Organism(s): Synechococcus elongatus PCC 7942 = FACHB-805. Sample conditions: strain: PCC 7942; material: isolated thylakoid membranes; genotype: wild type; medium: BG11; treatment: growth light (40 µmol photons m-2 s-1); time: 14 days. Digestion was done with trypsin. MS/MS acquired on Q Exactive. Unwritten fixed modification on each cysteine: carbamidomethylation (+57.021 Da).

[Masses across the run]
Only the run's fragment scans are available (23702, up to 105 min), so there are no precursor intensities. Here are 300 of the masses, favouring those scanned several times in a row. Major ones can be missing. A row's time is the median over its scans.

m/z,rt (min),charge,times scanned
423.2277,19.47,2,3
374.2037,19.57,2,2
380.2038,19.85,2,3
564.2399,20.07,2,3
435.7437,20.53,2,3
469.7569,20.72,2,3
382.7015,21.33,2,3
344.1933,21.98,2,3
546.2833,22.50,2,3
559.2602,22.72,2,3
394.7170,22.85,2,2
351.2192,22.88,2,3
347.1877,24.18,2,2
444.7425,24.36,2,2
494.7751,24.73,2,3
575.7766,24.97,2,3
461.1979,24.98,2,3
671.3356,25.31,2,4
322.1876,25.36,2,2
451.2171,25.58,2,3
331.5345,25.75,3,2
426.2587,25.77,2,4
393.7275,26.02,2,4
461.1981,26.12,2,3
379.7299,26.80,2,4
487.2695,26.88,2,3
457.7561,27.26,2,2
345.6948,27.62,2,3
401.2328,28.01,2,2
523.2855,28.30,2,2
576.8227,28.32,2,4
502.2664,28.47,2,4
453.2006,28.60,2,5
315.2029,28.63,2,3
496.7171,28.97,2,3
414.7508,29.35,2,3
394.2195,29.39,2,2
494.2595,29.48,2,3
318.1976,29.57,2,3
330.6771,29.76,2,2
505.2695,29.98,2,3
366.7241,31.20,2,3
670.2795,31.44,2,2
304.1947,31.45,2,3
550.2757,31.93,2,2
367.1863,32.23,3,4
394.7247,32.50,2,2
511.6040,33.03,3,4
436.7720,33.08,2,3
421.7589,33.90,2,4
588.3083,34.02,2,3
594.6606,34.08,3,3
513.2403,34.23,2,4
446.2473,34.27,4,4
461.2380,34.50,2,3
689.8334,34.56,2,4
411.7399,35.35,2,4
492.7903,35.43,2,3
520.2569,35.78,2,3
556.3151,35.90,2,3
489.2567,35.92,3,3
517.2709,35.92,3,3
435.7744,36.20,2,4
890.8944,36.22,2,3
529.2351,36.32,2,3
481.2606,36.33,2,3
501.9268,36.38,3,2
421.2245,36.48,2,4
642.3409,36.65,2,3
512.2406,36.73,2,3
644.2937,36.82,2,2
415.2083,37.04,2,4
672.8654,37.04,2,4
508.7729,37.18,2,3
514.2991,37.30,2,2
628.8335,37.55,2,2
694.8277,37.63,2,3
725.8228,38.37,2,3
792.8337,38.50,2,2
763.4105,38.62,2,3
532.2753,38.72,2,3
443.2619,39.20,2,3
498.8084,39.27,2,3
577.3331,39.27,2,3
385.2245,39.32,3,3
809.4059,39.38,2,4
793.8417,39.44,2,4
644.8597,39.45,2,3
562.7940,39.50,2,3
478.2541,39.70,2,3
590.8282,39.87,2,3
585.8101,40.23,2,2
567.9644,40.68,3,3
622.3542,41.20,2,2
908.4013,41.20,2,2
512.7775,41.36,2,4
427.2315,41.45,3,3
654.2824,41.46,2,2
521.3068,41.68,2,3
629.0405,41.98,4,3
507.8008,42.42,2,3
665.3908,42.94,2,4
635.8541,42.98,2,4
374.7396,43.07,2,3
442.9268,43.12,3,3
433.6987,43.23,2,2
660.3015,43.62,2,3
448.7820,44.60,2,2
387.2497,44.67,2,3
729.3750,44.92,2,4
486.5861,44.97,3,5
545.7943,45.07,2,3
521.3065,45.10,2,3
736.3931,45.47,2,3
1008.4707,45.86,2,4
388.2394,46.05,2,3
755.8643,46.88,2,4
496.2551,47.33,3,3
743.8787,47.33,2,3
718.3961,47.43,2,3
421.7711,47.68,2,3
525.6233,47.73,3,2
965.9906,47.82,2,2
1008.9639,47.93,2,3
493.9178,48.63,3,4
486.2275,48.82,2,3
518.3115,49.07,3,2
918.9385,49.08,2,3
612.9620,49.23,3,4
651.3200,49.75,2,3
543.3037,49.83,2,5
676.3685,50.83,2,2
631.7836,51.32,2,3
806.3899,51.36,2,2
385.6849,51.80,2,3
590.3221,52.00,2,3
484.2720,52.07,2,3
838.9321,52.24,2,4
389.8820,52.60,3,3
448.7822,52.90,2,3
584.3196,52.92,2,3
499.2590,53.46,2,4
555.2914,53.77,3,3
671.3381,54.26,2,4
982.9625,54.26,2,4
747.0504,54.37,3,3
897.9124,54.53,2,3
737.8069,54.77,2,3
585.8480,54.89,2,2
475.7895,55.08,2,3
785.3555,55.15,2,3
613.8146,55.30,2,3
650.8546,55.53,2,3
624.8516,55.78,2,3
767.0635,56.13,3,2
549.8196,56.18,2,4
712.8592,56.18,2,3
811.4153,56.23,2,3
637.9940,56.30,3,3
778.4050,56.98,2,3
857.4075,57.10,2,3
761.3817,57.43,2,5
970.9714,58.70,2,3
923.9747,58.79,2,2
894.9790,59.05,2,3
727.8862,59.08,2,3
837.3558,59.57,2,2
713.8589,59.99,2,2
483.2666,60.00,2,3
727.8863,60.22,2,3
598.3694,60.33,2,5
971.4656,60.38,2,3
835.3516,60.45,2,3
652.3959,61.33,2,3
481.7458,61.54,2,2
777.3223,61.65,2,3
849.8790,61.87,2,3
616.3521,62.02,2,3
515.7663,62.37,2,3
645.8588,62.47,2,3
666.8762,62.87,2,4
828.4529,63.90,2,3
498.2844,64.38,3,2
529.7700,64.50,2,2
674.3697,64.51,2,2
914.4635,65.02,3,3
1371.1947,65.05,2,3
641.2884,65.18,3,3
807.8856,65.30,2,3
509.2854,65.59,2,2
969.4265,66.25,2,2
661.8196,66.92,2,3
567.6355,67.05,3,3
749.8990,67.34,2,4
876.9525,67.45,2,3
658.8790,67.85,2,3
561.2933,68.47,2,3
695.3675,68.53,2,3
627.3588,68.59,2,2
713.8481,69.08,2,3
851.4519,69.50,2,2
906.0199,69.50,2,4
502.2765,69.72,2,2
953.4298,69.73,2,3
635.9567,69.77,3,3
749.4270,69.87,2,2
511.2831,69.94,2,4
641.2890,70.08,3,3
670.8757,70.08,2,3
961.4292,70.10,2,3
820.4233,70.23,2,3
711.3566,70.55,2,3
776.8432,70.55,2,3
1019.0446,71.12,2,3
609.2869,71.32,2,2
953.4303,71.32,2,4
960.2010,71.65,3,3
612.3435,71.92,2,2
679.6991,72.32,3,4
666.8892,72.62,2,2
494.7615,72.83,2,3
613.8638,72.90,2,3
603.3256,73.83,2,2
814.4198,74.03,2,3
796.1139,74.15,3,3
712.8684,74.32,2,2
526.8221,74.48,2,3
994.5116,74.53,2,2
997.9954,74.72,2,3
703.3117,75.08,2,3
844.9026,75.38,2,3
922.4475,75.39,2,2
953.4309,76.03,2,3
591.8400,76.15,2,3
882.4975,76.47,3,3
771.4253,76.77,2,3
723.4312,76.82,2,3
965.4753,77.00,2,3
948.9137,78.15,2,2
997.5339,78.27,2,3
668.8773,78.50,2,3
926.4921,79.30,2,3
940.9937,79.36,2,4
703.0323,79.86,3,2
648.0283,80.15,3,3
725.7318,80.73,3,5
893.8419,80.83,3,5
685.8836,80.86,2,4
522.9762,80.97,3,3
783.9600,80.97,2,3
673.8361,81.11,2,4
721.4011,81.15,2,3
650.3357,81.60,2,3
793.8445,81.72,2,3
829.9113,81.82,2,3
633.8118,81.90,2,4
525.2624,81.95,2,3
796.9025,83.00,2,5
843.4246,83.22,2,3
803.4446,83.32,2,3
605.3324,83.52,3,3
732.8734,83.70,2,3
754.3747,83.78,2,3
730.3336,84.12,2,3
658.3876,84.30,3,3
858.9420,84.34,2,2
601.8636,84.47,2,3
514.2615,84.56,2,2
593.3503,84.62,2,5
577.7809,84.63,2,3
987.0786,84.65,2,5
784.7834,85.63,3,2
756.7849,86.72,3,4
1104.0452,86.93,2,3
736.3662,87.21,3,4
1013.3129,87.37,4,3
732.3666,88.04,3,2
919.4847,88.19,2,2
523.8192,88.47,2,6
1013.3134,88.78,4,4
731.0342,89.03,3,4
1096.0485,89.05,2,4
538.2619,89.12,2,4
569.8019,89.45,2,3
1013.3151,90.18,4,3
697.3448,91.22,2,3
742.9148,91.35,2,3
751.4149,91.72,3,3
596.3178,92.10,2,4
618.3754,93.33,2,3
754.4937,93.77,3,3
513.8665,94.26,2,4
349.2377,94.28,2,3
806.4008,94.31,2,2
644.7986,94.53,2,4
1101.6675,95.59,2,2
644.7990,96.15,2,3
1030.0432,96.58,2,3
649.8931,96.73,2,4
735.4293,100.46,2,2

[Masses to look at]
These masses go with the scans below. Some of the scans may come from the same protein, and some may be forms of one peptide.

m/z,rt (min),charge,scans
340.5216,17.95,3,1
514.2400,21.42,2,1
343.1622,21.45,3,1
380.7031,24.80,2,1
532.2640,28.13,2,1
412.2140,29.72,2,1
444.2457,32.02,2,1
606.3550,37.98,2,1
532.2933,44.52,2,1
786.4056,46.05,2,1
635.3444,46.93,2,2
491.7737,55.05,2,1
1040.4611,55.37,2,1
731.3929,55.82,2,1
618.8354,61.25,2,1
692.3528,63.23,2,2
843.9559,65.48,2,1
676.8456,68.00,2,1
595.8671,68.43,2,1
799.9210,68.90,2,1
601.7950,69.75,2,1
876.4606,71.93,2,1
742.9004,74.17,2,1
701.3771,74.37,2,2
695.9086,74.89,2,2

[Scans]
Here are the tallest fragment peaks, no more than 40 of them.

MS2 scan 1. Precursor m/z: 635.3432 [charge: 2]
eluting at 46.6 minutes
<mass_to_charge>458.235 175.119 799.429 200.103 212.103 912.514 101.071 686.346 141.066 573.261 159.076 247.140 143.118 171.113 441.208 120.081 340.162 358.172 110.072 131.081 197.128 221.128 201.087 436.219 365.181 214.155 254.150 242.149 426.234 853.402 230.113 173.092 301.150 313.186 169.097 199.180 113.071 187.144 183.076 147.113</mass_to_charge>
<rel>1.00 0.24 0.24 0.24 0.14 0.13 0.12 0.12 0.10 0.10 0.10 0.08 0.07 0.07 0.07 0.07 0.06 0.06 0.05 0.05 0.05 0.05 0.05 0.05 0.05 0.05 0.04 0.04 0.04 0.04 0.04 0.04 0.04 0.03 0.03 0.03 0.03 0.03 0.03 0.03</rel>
Ions assigned: 175.12 y1 +R, 458.24 y4 +PAD, 573.26 y5 +D, 686.35 y6 +L, 799.43 y7 +L, 912.51 y8 +I, 159.08 b2 +GT, 230.11 b3 +A, 358.17 b4 +Q, 441.21 y4-NH3, 141.07 b2-H2O, 212.10 b3-H2O, 340.16 b4-H2O, 131.08 a2, 169.10 PA internal, 173.09 TA internal, 200.10 AQ internal, 214.16 QI-CO internal, 242.15 QI internal, 301.15 TAQ internal, 313.19 AQI internal, 101.07 immonium Q
Leading candidate: GTAQILLDPADR
Probability correct: 0.99
Protein: Homoserine dehydrogenase (Synpcc7942_2090, Q31LE9)

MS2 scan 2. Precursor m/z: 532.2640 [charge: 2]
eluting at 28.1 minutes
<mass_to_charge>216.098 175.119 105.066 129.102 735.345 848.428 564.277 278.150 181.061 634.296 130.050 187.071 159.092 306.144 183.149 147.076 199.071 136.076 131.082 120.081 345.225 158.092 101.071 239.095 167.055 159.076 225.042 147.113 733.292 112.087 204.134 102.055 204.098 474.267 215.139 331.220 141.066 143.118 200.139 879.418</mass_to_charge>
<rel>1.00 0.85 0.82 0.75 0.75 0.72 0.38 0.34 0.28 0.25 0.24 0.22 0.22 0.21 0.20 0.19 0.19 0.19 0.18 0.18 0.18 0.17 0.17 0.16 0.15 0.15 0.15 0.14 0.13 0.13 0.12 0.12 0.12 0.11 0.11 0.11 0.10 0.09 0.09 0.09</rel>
Ions assigned: 175.12 y1 +R, 345.23 y3 +GI, 474.27 y4 +E, 634.30 y5 +C, 735.35 y6 +T, 848.43 y7 +I, 216.10 b2 +SQ, 158.09 y1-NH3, 199.07 b2-NH3, 101.07 immonium Q, 102.06 immonium E, 112.09 immonium R-NH3
Leading candidate: SQITCEGIR
Probability correct: 0.99
Protein: Homoserine dehydrogenase (Synpcc7942_2090, Q31LE9)

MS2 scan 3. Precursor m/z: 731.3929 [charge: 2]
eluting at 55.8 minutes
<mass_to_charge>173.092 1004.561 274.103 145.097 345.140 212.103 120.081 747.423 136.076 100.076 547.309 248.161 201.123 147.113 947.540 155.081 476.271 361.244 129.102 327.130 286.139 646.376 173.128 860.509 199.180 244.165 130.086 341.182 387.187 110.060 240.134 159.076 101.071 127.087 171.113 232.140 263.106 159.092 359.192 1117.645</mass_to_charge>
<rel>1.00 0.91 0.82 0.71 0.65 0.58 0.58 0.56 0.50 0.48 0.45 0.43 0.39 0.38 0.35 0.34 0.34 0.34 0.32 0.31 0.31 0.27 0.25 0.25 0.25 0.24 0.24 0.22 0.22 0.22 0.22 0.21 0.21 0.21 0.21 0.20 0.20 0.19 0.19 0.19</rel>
Ions assigned: 147.11 y1 +K, 248.16 y2 +T, 361.24 y3 +L, 476.27 y4 +D, 547.31 y5 +A, 646.38 y6 +V, 747.42 y7 +T, 860.51 y8 +L, 947.54 y9 +S, 1004.56 y10 +G, 1117.65 y11 +L, 173.09 b2 +AT, 345.14 b4 +GD, 129.10 y1-H2O, 130.09 y1-NH3, 155.08 b2-H2O, 212.10 b3-H2O, 327.13 b4-H2O, 145.10 a2, 159.08 TG internal, 171.11 LG internal, 173.13 SL-CO internal, 201.12 SL internal, 274.10 TGD internal, 286.14 GDL internal, 359.19 GSLT internal, 387.19 TGDL internal
Leading candidate: ATGDLGSLTVADLTK
Probability correct: 0.99
Protein: Threonine--tRNA ligase (thrS, Q31JY3)

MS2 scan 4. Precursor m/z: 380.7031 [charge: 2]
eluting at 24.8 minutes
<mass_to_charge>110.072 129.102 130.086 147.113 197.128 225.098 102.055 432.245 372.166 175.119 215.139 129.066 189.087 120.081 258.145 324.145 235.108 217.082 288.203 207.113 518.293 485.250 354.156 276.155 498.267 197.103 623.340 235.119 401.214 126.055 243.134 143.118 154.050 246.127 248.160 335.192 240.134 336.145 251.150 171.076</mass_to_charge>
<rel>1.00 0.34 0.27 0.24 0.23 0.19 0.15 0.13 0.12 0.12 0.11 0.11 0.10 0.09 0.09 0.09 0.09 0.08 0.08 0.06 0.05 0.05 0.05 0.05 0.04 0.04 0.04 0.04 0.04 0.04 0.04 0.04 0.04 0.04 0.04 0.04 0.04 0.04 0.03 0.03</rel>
Ions assigned: none made
Leading candidate: not identified

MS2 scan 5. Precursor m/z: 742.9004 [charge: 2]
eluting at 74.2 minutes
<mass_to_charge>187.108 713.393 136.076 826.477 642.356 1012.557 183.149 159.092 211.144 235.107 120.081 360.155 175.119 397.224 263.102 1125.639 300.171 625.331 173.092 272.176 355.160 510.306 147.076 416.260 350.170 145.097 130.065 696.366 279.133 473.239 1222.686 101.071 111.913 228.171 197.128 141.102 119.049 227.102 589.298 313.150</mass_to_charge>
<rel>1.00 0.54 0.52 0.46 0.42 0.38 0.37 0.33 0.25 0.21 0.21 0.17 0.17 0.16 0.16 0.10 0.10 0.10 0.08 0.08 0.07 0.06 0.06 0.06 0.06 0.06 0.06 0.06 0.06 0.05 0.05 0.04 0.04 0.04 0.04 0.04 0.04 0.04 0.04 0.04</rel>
Ions assigned: 175.12 y1 +R, 416.26 y3 +QI, 642.36 y5 +PE, 713.39 y6 +A, 826.48 y7 +L, 1012.56 y8 +W, 1125.64 y9 +L, 1222.69 y10 +P, 263.10 b2 +DF, 360.16 b3 +P, 473.24 b4 +L, 625.33 y5-NH3, 696.37 y6-NH3, 235.11 a2, 183.15 PL-CO internal, 211.14 PL internal, 227.10 PE internal, 272.18 LW-CO internal, 300.17 LW internal, 355.16 PEQ internal, 397.22 PLW internal, 510.31 PLWL internal, 101.07 immonium Q, 120.08 immonium F, 159.09 immonium W
Leading candidate: DFPLWLAPEQIR
Probability correct: 0.99
Protein: Threonine--tRNA ligase (thrS, Q31JY3)

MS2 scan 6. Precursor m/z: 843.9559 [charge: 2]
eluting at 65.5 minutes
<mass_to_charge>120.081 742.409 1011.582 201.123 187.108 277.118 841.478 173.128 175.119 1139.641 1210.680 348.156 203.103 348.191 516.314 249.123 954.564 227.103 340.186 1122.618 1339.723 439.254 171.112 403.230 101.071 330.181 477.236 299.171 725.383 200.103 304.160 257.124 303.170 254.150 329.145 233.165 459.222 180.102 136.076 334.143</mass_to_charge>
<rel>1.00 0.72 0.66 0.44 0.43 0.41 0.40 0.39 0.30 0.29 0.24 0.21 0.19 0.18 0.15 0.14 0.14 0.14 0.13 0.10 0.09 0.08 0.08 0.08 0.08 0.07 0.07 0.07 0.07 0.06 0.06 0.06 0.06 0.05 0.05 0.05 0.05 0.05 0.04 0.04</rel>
Ions assigned: 175.12 y1 +R, 304.16 y2 +E, 403.23 y3 +V, 516.31 y4 +I, 742.41 y6 +PE, 841.48 y7 +V, 954.56 y8 +I, 1011.58 y9 +G, 1139.64 y10 +Q, 1210.68 y11 +A, 1339.72 y12 +E, 201.12 b2 +SL, 348.19 b3 +F, 477.24 b4 +E, 725.38 y6-NH3, 1122.62 y10-NH3, 330.18 b3-H2O, 459.22 b4-H2O, 173.13 a2, 171.11 GI internal, 200.10 AQ internal, 227.10 PE internal, 249.12 FE-CO internal, 257.12 AQG internal, 277.12 FE internal, 299.17 QGI internal, 329.15 EAQ internal, 340.19 PEI internal, 348.16 FEA internal, 439.25 IVPE internal, 101.07 immonium Q, 120.08 immonium F
Leading candidate: SLFEAQGIVPEIVER
Probability correct: 0.99
Protein: UspA domain-containing protein (Synpcc7942_1115, Q31P74)

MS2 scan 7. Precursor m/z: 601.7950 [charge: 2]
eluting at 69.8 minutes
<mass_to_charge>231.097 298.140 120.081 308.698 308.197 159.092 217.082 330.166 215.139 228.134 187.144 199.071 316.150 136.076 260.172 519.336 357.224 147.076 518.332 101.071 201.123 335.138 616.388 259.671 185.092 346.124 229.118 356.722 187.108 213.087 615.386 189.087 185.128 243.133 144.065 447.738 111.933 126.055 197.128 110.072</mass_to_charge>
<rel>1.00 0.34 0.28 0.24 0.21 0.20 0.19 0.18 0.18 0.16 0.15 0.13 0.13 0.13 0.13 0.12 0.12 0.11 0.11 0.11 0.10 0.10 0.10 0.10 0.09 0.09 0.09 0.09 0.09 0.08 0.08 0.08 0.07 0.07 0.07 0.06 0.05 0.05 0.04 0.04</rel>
Ions assigned: none made
Leading candidate: unknown

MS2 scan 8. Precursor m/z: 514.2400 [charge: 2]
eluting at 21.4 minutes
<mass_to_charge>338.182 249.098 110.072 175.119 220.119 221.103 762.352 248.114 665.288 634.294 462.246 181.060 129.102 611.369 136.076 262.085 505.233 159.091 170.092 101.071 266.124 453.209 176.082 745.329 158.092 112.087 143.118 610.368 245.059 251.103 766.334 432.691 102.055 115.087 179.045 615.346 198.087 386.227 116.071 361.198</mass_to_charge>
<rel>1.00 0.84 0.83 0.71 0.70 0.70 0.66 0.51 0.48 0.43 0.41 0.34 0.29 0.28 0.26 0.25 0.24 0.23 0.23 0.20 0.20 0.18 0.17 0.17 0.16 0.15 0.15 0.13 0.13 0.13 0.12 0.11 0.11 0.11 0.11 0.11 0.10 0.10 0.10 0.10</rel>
Ions assigned: 175.12 y1 +R, 361.20 y2 +W, 462.25 y3 +T, 634.29 y5 +GD, 762.35 y6 +Q, 266.12 b2 +QH, 158.09 y1-NH3, 745.33 y6-NH3, 248.11 b2-H2O, 249.10 b2-NH3, 101.07 a1, 505.23 precursor-H2O^2+, 110.07 immonium H, 112.09 immonium R-NH3, 159.09 immonium W
Leading candidate: QHQGDTWR
Probability correct: 0.99
Protein: Homoserine dehydrogenase (Synpcc7942_2090, Q31LE9)

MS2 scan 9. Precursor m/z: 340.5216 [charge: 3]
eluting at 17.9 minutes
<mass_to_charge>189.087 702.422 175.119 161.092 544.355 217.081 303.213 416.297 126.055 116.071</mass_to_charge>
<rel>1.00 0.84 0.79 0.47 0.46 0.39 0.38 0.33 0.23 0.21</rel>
Ions assigned: 175.12 y1 +R, 303.21 y2 +K, 416.30 y3 +L, 544.36 y4 +Q, 702.42 y6 +SA, 189.09 b2 +TS, 161.09 a2, 217.08 SE internal
Leading candidate: TSESAQLKR
Probability correct: 0.99
Protein: Threonine--tRNA ligase (thrS, Q31JY3)

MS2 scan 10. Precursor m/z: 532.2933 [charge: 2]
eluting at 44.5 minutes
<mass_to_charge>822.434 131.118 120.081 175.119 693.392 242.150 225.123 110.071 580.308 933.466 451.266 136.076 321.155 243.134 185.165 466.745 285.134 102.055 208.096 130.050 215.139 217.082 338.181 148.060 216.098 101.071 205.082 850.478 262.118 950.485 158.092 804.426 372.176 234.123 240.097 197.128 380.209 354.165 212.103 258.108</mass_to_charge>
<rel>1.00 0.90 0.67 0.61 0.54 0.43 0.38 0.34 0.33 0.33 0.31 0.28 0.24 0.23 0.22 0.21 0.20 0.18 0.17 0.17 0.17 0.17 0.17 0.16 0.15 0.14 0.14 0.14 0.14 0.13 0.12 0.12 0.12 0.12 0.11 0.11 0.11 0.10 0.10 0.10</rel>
Ions assigned: 175.12 y1 +R, 338.18 y2 +Y, 451.27 y3 +L, 580.31 y4 +E, 693.39 y5 +L, 822.43 y6 +E, 950.49 y7 +Q, 242.15 b2 +LQ, 158.09 y1-NH3, 321.16 y2-NH3, 804.43 y6-H2O, 933.47 y7-NH3, 466.75 y7-H2O^2+, 225.12 b2-NH3, 354.17 b3-NH3, 215.14 EL-CO internal, 240.10 QE-H2O internal, 243.13 EL internal, 258.11 QE internal, 372.18 ELE internal, 101.07 immonium Q, 102.06 immonium E, 136.08 immonium Y
Leading candidate: LQELELYR
Probability correct: 0.99
Protein: Homoserine dehydrogenase (Synpcc7942_2090, Q31LE9)

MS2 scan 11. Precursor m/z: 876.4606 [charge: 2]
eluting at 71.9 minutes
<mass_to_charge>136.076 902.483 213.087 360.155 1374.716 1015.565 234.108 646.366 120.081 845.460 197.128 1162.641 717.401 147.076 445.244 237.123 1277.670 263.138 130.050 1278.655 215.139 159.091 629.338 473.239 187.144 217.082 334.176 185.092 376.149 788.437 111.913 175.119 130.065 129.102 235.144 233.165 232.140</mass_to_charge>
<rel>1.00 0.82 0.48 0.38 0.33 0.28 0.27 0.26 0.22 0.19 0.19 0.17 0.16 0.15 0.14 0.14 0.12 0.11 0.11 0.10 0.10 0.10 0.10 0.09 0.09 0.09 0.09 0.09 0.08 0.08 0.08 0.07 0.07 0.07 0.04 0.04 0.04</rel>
Ions assigned: 175.12 y1 +R, 232.14 y2 +G, 646.37 y6, 717.40 y7 +A, 788.44 y8 +A, 845.46 y9 +G, 902.48 y10 +G, 1015.57 y11 +L, 1162.64 y12 +F, 1277.67 y13 +D, 1374.72 y14 +P, 215.14 b2 +LT, 629.34 y6-NH3, 197.13 b2-H2O, 187.14 a2, 185.09 PD-CO internal, 213.09 PD internal, 360.16 PDF internal, 376.15 YPD internal, 473.24 PDFL internal, 120.08 immonium F, 136.08 immonium Y
Leading candidate: LTYPDFLGGAAPLGFGR
Probability correct: 0.99
Protein: Cbb3-type cytochrome oxidase subunit 1-like (Synpcc7942_0202, Q31RT5)

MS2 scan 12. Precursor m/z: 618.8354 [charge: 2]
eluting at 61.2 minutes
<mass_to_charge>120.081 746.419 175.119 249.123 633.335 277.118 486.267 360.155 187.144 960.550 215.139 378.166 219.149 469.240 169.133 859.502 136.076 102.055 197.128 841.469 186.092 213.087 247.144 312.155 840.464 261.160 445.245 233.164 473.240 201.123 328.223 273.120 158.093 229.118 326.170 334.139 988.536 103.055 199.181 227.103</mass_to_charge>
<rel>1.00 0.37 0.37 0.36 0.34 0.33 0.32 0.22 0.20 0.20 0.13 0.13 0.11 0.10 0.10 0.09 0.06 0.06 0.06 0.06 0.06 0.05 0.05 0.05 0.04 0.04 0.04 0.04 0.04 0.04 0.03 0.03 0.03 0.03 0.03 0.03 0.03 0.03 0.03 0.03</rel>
Ions assigned: 175.12 y1 +R, 486.27 y4 +PVD, 633.34 y5 +F, 746.42 y6 +L, 859.50 y7 +I, 960.55 y8 +T, 277.12 b2 +FE, 378.17 b3 +T, 158.09 y1-NH3, 273.12 y2-NH3, 469.24 y4-NH3, 360.16 b3-H2O, 473.24 b4-H2O, 249.12 a2, 169.13 PV-CO internal, 187.14 TI-CO internal, 197.13 PV internal, 215.14 TI internal, 233.16 LF-CO internal, 261.16 LF internal, 312.16 PVD internal, 328.22 TIL internal, 102.06 immonium E, 120.08 immonium F
Leading candidate: FETILFPVDR
Probability correct: 0.99
Protein: UspA domain-containing protein (Synpcc7942_1115, Q31P74)

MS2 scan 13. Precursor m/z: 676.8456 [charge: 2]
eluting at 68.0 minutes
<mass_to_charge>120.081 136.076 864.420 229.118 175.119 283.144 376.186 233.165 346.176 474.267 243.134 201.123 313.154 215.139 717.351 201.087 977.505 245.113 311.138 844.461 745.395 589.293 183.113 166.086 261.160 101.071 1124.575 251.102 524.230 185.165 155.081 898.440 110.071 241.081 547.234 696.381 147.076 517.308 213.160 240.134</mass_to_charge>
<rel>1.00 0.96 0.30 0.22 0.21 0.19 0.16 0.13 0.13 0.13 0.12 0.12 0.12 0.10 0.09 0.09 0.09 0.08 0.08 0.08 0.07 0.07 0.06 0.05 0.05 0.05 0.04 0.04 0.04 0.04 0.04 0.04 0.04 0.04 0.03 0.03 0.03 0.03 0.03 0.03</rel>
Ions assigned: 175.12 y1 +R, 474.27 y4 +ALD, 589.29 y5 +D, 717.35 y6 +Q, 864.42 y7 +F, 977.51 y8 +I, 1124.58 y9 +F, 229.12 b2 +LD, 376.19 b3 +F, 201.12 a2, 233.17 FI-CO internal, 261.16 FI internal, 101.07 immonium Q, 120.08 immonium F
Leading candidate: LDFIFQDALDR
Probability correct: 0.99
Protein: Threonine--tRNA ligase (thrS, Q31JY3)

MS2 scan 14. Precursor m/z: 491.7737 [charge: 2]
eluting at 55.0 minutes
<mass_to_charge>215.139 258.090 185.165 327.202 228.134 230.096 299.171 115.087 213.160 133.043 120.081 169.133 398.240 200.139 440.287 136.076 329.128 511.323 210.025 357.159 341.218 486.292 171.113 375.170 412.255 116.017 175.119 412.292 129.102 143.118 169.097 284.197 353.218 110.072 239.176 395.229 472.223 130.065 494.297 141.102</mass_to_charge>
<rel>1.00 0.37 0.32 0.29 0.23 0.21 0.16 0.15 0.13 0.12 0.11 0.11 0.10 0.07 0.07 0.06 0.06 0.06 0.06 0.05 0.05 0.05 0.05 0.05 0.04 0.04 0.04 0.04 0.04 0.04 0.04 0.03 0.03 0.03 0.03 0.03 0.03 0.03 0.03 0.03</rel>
Ions assigned: 215.14 y2 +PV, 375.17 y3 +C, 472.22 y4 +P, 213.16 b2 +VI, 327.20 b3 +N, 440.29 b4 +L, 511.32 b5 +A, 357.16 y3-H2O, 494.30 b5-NH3, 185.17 a2, 412.29 a4, 141.10 AP-CO internal, 169.10 AP internal, 200.14 IN-CO internal, 228.13 IN internal, 230.10 PC-CO internal, 258.09 PC internal, 299.17 NLA internal, 329.13 APC internal, 341.22 INL internal, 412.26 INLA internal, 133.04 immonium C(cam)
Leading candidate: VINLAPCPV
Probability correct: 0.99
Protein: UspA domain-containing protein (Synpcc7942_1115, Q31P74)

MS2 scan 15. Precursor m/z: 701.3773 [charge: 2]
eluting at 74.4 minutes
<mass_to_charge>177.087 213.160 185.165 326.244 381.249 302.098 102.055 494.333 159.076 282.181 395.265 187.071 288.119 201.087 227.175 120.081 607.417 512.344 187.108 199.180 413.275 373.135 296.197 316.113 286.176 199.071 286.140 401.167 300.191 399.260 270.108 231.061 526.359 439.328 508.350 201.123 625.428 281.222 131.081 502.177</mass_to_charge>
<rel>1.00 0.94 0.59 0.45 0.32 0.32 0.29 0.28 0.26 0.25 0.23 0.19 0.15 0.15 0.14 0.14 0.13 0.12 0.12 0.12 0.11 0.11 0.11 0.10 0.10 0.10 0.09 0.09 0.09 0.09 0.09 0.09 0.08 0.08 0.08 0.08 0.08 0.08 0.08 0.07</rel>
Ions assigned: 177.09 y2 +SA, 213.16 b2 +LV, 326.24 b3 +L, 439.33 b4 +L, 526.36 b5 +S, 625.43 b6 +V, 159.08 y2-H2O, 288.12 y3-H2O, 508.35 b5-H2O, 607.42 b6-H2O, 185.17 a2, 187.07 AD internal, 187.11 SV internal, 199.18 LL-CO internal, 201.09 AE internal, 201.12 LS internal, 227.18 LL internal, 231.06 DD internal, 282.18 LSV-H2O internal, 286.14 VAD internal, 286.18 SVV internal, 300.19 LSV internal, 302.10 ADD internal, 316.11 DAE internal, 373.14 ADDA internal, 399.26 LSVV internal, 401.17 VADD internal, 413.28 VLLS internal, 102.06 immonium E
Leading candidate: LVLLSVVADDAESA
Probability correct: 0.90
Protein: UspA domain-containing protein (Synpcc7942_1115, Q31P74)

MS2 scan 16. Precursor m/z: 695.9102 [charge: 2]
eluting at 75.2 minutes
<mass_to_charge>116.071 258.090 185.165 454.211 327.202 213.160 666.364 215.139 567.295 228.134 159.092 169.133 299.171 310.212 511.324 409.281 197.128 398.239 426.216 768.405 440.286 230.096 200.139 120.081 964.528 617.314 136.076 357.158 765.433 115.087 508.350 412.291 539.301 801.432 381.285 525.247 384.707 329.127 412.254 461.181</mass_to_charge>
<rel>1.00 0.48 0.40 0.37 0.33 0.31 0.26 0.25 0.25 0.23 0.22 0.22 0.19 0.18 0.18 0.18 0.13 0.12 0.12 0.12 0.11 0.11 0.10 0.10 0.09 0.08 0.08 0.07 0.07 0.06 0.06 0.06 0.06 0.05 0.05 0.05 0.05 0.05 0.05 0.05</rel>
Compared with scan 14, this peptide measures about 408.27 Da heavier. The peaks in common include that scan's b2, b3, b4 and b5.
Ions assigned: 116.07 y1 +P, 215.14 y2 +V, 213.16 b2 +VI, 327.20 b3 +N, 440.29 b4 +L, 511.32 b5 +A, 768.41 b7 +PC, 964.53 b9 +PV, 197.13 y2-H2O, 409.28 y4-H2O, 185.17 a2, 412.29 a4, 200.14 IN-CO internal, 228.13 IN internal, 230.10 PC-CO internal, 258.09 PC internal, 299.17 NLA internal, 310.21 PVL internal, 329.13 APC internal, 357.16 CPV internal, 412.25 INLA internal, 454.21 PCPV internal, 508.35 PVLVV internal, 567.30 PCPVL internal, 666.36 PCPVLV internal
Leading candidate: VINLAPCPVLVVP
Probability correct: 0.99
Protein: UspA domain-containing protein (Synpcc7942_1115, Q31P74)

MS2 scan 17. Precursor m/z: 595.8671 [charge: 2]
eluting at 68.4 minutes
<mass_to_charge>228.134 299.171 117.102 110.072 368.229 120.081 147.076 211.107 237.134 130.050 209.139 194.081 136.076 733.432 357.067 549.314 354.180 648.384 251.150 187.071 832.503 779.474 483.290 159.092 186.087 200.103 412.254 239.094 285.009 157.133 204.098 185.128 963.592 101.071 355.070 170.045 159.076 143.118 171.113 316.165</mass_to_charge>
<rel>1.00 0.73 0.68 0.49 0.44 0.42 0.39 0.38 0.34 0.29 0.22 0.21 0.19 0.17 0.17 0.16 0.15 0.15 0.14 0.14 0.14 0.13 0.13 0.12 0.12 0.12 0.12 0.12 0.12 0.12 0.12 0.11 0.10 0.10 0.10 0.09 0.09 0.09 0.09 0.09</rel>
Ions assigned: 368.23 y3 +HVL, 779.47 y7, 963.59 y9 +AI, 228.13 b2 +VQ, 299.17 b3 +A, 412.25 b4 +I, 483.29 b5 +A, 211.11 b2-NH3, 101.07 immonium Q, 110.07 immonium H
Leading candidate: VQAIANLLHVL
Probability correct: 0.99
Protein: Homoserine dehydrogenase (Synpcc7942_2090, Q31LE9)

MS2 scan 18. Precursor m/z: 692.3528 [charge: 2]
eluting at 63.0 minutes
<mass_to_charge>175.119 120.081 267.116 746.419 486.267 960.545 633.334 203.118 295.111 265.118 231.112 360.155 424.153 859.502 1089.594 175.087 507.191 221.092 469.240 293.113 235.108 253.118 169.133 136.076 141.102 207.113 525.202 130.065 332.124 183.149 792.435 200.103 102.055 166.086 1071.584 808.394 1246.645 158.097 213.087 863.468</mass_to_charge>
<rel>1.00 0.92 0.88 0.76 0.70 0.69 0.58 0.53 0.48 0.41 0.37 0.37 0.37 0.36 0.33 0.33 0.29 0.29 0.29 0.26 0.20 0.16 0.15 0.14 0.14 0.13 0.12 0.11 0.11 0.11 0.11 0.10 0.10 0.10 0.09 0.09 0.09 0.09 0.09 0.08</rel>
Compared with scan 12, this peptide measures about 147.03 Da heavier. Shared peaks include that scan's y1, y4, y5, y6, y7 and y8. Shifted by that mass: that scan's b2 to 424.15 (b3 here), b3 to 525.20 (b4 here).
Ions assigned: 175.12 y1 +R, 486.27 y4 +PVD, 633.33 y5 +F, 746.42 y6 +L, 859.50 y7 +I, 960.55 y8 +T, 1089.59 y9 +E, 295.11 b2 +M(ox)F, 424.15 b3 +E, 525.20 b4 +T, 469.24 y4-NH3, 1071.58 y9-H2O, 231.11 b2-CH4SO, 360.16 b3-CH4SO, 507.19 b4-H2O, 267.12 a2, 102.06 immonium E, 120.08 immonium F
Leading candidate: M(ox)FETILFPVDR
Probability correct: 0.99
Protein: UspA domain-containing protein (Synpcc7942_1115, Q31P74)

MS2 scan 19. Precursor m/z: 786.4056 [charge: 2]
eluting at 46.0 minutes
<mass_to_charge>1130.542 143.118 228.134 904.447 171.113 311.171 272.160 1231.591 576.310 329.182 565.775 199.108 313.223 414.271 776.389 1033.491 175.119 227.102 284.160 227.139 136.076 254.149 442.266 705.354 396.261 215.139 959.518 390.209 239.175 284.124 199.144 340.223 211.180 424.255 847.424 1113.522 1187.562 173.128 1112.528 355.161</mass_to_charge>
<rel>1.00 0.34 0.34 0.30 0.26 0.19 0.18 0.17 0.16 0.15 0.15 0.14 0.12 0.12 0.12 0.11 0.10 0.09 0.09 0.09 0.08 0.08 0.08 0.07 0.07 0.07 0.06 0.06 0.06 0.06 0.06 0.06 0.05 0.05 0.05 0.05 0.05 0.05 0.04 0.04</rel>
Ions assigned: 175.12 y1 +R, 390.21 y3 +TN, 576.31 y5 +SV, 705.35 y6 +E, 776.39 y7 +A, 847.42 y8 +A, 904.45 y9 +G, 1033.49 y10 +E, 1130.54 y11 +P, 565.78 y11^2+, 1231.59 y12 +T, 171.11 b2 +GI, 228.13 b3 +G, 442.27 b5 +LT, 1112.53 y11-H2O, 1113.52 y11-NH3, 424.26 b5-H2O, 143.12 a2, 414.27 a5, 199.11 TP internal, 215.14 LT internal, 227.10 PE internal, 254.15 GLT-H2O internal, 272.16 GLT internal, 284.12 PEG internal, 355.16 PEGA internal
Leading candidate: GIGLTPEGAAESVTNR
Probability correct: 0.99
Protein: UspA domain-containing protein (Synpcc7942_1115, Q31P74)

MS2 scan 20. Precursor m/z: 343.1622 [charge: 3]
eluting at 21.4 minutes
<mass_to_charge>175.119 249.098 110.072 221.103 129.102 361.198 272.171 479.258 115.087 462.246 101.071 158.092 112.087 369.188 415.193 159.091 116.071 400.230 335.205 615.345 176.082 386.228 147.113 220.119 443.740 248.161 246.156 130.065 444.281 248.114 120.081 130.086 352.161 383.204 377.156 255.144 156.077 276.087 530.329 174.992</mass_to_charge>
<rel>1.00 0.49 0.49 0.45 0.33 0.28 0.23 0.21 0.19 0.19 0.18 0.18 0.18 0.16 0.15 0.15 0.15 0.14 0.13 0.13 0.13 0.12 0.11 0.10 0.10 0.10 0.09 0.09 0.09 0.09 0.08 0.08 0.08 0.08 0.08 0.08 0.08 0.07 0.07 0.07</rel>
The same neutral mass as scan 8, in a different charge state and at about the same time. The peaks in common include scan 8's y1, y2 and y3.
Ions assigned: 175.12 y1 +R, 361.20 y2 +W, 462.25 y3 +T, 158.09 y1-NH3, 248.11 b2-H2O, 249.10 b2-NH3, 377.16 b3-NH3, 101.07 a1, 110.07 immonium H, 112.09 immonium R-NH3, 159.09 immonium W
Leading candidate: QHQGDTWR
Probability correct: 0.90
Protein: Homoserine dehydrogenase (Synpcc7942_2090, Q31LE9)

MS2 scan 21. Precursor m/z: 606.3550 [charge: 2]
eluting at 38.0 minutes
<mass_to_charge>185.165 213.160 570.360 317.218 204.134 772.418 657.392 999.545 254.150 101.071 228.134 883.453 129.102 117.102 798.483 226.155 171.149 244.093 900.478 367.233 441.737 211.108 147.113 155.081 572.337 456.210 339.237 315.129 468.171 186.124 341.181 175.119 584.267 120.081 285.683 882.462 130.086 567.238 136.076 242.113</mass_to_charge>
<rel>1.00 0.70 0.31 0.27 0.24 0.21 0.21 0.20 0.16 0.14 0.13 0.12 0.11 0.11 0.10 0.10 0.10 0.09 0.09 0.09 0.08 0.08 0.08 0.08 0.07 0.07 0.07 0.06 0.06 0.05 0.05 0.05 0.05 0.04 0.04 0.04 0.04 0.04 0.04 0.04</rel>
Ions assigned: 147.11 y1 +K, 204.13 y2 +G, 317.22 y3 +I, 570.36 y6 +PGV, 285.68 y6^2+, 657.39 y7 +S, 772.42 y8 +D, 900.48 y9 +Q, 999.55 y10 +V, 213.16 b2 +IV, 129.10 y1-H2O, 130.09 y1-NH3, 186.12 y2-H2O, 882.46 y9-H2O, 883.45 y9-NH3, 441.74 y9-H2O^2+, 185.17 a2, 155.08 PG internal, 228.13 VQ internal, 242.11 SPG internal, 244.09 QD internal, 254.15 PGV internal, 341.18 SPGV internal, 367.23 PGVI internal, 101.07 immonium Q
Leading candidate: IVVQDSPGVIGK
Probability correct: 0.99
Protein: Homoserine dehydrogenase (Synpcc7942_2090, Q31LE9)

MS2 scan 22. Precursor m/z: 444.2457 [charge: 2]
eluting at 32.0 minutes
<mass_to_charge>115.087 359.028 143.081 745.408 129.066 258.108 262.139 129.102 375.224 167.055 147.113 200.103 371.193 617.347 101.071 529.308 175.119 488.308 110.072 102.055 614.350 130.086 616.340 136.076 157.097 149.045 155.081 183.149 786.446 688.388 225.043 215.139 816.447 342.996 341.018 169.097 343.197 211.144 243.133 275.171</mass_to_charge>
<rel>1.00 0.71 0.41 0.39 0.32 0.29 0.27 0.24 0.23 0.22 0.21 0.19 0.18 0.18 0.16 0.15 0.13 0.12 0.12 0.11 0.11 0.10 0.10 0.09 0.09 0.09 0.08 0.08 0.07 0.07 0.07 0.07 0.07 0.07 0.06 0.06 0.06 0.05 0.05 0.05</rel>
Ions assigned: 147.11 y1 +K, 262.14 y2 +D, 375.22 y3 +L, 488.31 y4 +L, 617.35 y5 +E, 688.39 y6 +A, 745.41 y7 +G, 816.45 y8 +A, 143.08 b2 +AA, 200.10 b3 +G, 129.10 y1-H2O, 130.09 y1-NH3, 115.09 a2, 101.07 AG-CO internal, 129.07 AG internal, 215.14 EL-CO internal, 243.13 EL internal, 258.11 GAE internal, 371.19 GAEL internal, 102.06 immonium E
Leading candidate: AAGAELLDK
Probability correct: 0.99
Protein: UspA domain-containing protein (Synpcc7942_1115, Q31P74)

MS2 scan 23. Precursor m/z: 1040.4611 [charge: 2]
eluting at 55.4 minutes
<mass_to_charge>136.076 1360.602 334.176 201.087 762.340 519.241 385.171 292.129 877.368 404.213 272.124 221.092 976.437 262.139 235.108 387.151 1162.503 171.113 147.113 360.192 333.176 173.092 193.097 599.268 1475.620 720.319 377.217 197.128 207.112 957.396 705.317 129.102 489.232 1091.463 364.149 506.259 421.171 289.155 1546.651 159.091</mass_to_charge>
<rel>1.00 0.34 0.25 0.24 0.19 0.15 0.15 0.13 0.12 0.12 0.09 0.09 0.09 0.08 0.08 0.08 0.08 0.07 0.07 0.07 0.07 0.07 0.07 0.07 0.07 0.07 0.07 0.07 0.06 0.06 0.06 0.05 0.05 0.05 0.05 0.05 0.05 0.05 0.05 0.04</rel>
Ions assigned: 147.11 y1 +K, 262.14 y2 +D, 333.18 y3 +A, 404.21 y4 +A, 519.24 y5 +D, 705.32 y6 +W, 762.34 y7 +G, 877.37 y8 +D, 976.44 y9 +V, 1091.46 y10 +D, 1162.50 y11 +A, 1360.60 y13 +PT, 1475.62 y14 +D, 1546.65 y15 +A, 171.11 b2 +LG, 334.18 b3 +Y, 720.32 b7, 129.10 y1-H2O, 173.09 TA internal, 193.10 GY-CO internal, 201.09 AE internal, 207.11 YA-CO internal, 221.09 GY internal, 235.11 YA internal, 272.12 AEA internal, 292.13 GYA internal, 364.15 YAE internal, 385.17 ADPT internal, 387.15 AEAD internal, 421.17 GYAE internal, 599.27 PTADVD internal, 136.08 immonium Y, 159.09 immonium W
Leading candidate: LGYAEADPTADVDGWDAADK
Probability correct: 0.99
Protein: Homoserine dehydrogenase (Synpcc7942_2090, Q31LE9)

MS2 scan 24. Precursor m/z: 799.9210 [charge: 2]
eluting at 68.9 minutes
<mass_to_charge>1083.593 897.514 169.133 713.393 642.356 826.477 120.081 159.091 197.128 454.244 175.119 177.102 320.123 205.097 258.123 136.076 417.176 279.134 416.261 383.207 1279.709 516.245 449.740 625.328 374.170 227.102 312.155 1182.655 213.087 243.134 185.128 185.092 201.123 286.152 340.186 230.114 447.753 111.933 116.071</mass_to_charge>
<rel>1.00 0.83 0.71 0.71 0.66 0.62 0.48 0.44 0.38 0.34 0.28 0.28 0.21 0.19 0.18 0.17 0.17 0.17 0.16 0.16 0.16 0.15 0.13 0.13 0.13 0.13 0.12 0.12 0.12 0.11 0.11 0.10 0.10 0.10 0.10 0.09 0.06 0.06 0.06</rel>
Ions assigned: 175.12 y1 +R, 416.26 y3 +LQ, 642.36 y5 +PE, 713.39 y6 +A, 826.48 y7 +I, 897.51 y8 +A, 1083.59 y9 +W, 1182.66 y10 +V, 1279.71 y11 +P, 205.10 b2 +GF, 320.12 b3 +D, 417.18 b4 +P, 516.25 b5 +V, 286.15 y2-NH3, 625.33 y5-NH3, 177.10 a2, 169.13 PV-CO internal, 185.09 DP-CO internal, 185.13 AI internal, 197.13 PV internal, 213.09 DP internal, 227.10 PE internal, 243.13 EL internal, 258.12 WA internal, 312.16 DPV internal, 340.19 PEL internal, 383.21 PVW internal, 454.24 PVWA internal, 120.08 immonium F, 159.09 immonium W
Leading candidate: GFDPVWAIAPELQR
Probability correct: 0.99
Protein: Methyltransferase type 11 domain-containing protein (Synpcc7942_1748, Q31ME1)

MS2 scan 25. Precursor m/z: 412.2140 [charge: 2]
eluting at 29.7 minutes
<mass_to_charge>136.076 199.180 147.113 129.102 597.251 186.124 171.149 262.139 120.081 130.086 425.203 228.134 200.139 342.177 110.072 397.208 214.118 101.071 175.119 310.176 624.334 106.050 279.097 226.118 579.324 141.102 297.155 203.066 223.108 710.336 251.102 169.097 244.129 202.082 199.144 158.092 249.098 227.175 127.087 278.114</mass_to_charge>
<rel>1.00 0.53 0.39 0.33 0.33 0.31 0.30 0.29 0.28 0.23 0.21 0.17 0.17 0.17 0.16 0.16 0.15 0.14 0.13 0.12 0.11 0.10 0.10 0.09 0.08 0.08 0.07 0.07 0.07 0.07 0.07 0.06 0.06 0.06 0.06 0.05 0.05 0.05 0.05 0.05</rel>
Ions assigned: none made
Leading candidate: no peptide assigned

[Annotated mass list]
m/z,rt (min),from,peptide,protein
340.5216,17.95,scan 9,TSESAQLKR,thrS
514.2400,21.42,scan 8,QHQGDTWR,Homoserine dehydrogenase (Q31LE9)
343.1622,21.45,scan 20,QHQGDTWR,Homoserine dehydrogenase (Q31LE9)
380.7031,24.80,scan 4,unlabelled,-
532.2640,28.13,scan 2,SQITCEGIR,Homoserine dehydrogenase (Q31LE9)
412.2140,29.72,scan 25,unlabelled,-
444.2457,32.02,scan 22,AAGAELLDK,UspA domain-containing protein (Q31P74)
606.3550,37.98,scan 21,IVVQDSPGVIGK,Homoserine dehydrogenase (Q31LE9)
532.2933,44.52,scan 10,LQELELYR,Homoserine dehydrogenase (Q31LE9)
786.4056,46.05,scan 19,GIGLTPEGAAESVTNR,UspA domain-containing protein (Q31P74)
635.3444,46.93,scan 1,GTAQILLDPADR,Homoserine dehydrogenase (Q31LE9)
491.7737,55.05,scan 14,VINLAPCPV,UspA domain-containing protein (Q31P74)
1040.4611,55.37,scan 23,LGYAEADPTADVDGWDAADK,Homoserine dehydrogenase (Q31LE9)
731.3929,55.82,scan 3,ATGDLGSLTVADLTK,thrS
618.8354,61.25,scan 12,FETILFPVDR,UspA domain-containing protein (Q31P74)
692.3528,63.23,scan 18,M(ox)FETILFPVDR,UspA domain-containing protein (Q31P74)
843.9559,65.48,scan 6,SLFEAQGIVPEIVER,UspA domain-containing protein (Q31P74)
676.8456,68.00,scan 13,LDFIFQDALDR,thrS
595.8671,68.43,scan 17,VQAIANLLHVL,Homoserine dehydrogenase (Q31LE9)
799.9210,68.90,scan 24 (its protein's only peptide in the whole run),GFDPVWAIAPELQR,Methyltransferase type 11 domain-containing protein (Q31ME1) (rests on one peptide)
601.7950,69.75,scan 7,unlabelled,-
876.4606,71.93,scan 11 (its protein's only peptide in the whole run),LTYPDFLGGAAPLGFGR,Cbb3-type cytochrome oxidase subunit 1-like (Q31RT5) (rests on one peptide)
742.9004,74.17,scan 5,DFPLWLAPEQIR,thrS
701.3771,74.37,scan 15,LVLLSVVADDAESA,UspA domain-containing protein (Q31P74)
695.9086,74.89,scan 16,VINLAPCPVLVVP,UspA domain-containing protein (Q31P74)

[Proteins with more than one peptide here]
- Scans 1, 2, 8, 10, 17, 20, 21 and 23: 7 peptides of Homoserine dehydrogenase (Synpcc7942_2090, Q31LE9). These scans cover residues 29-40, 44-51, 196-215, 231-239, 265-272, 372-383 and 435-445 of its 445 residues.
- Scans 3, 5, 9 and 13: 4 peptides of Threonine--tRNA ligase (thrS, Q31JY3). These scans cover residues 16-24, 431-441, 497-508 and 577-591 of its 604 residues.
- Scans 6, 12, 14, 15, 16, 18, 19 and 22: 8 peptides of UspA domain-containing protein (Synpcc7942_1115, Q31P74). These scans cover residues 1-11, 33-55, 58-72 and 98-126 of its 126 residues.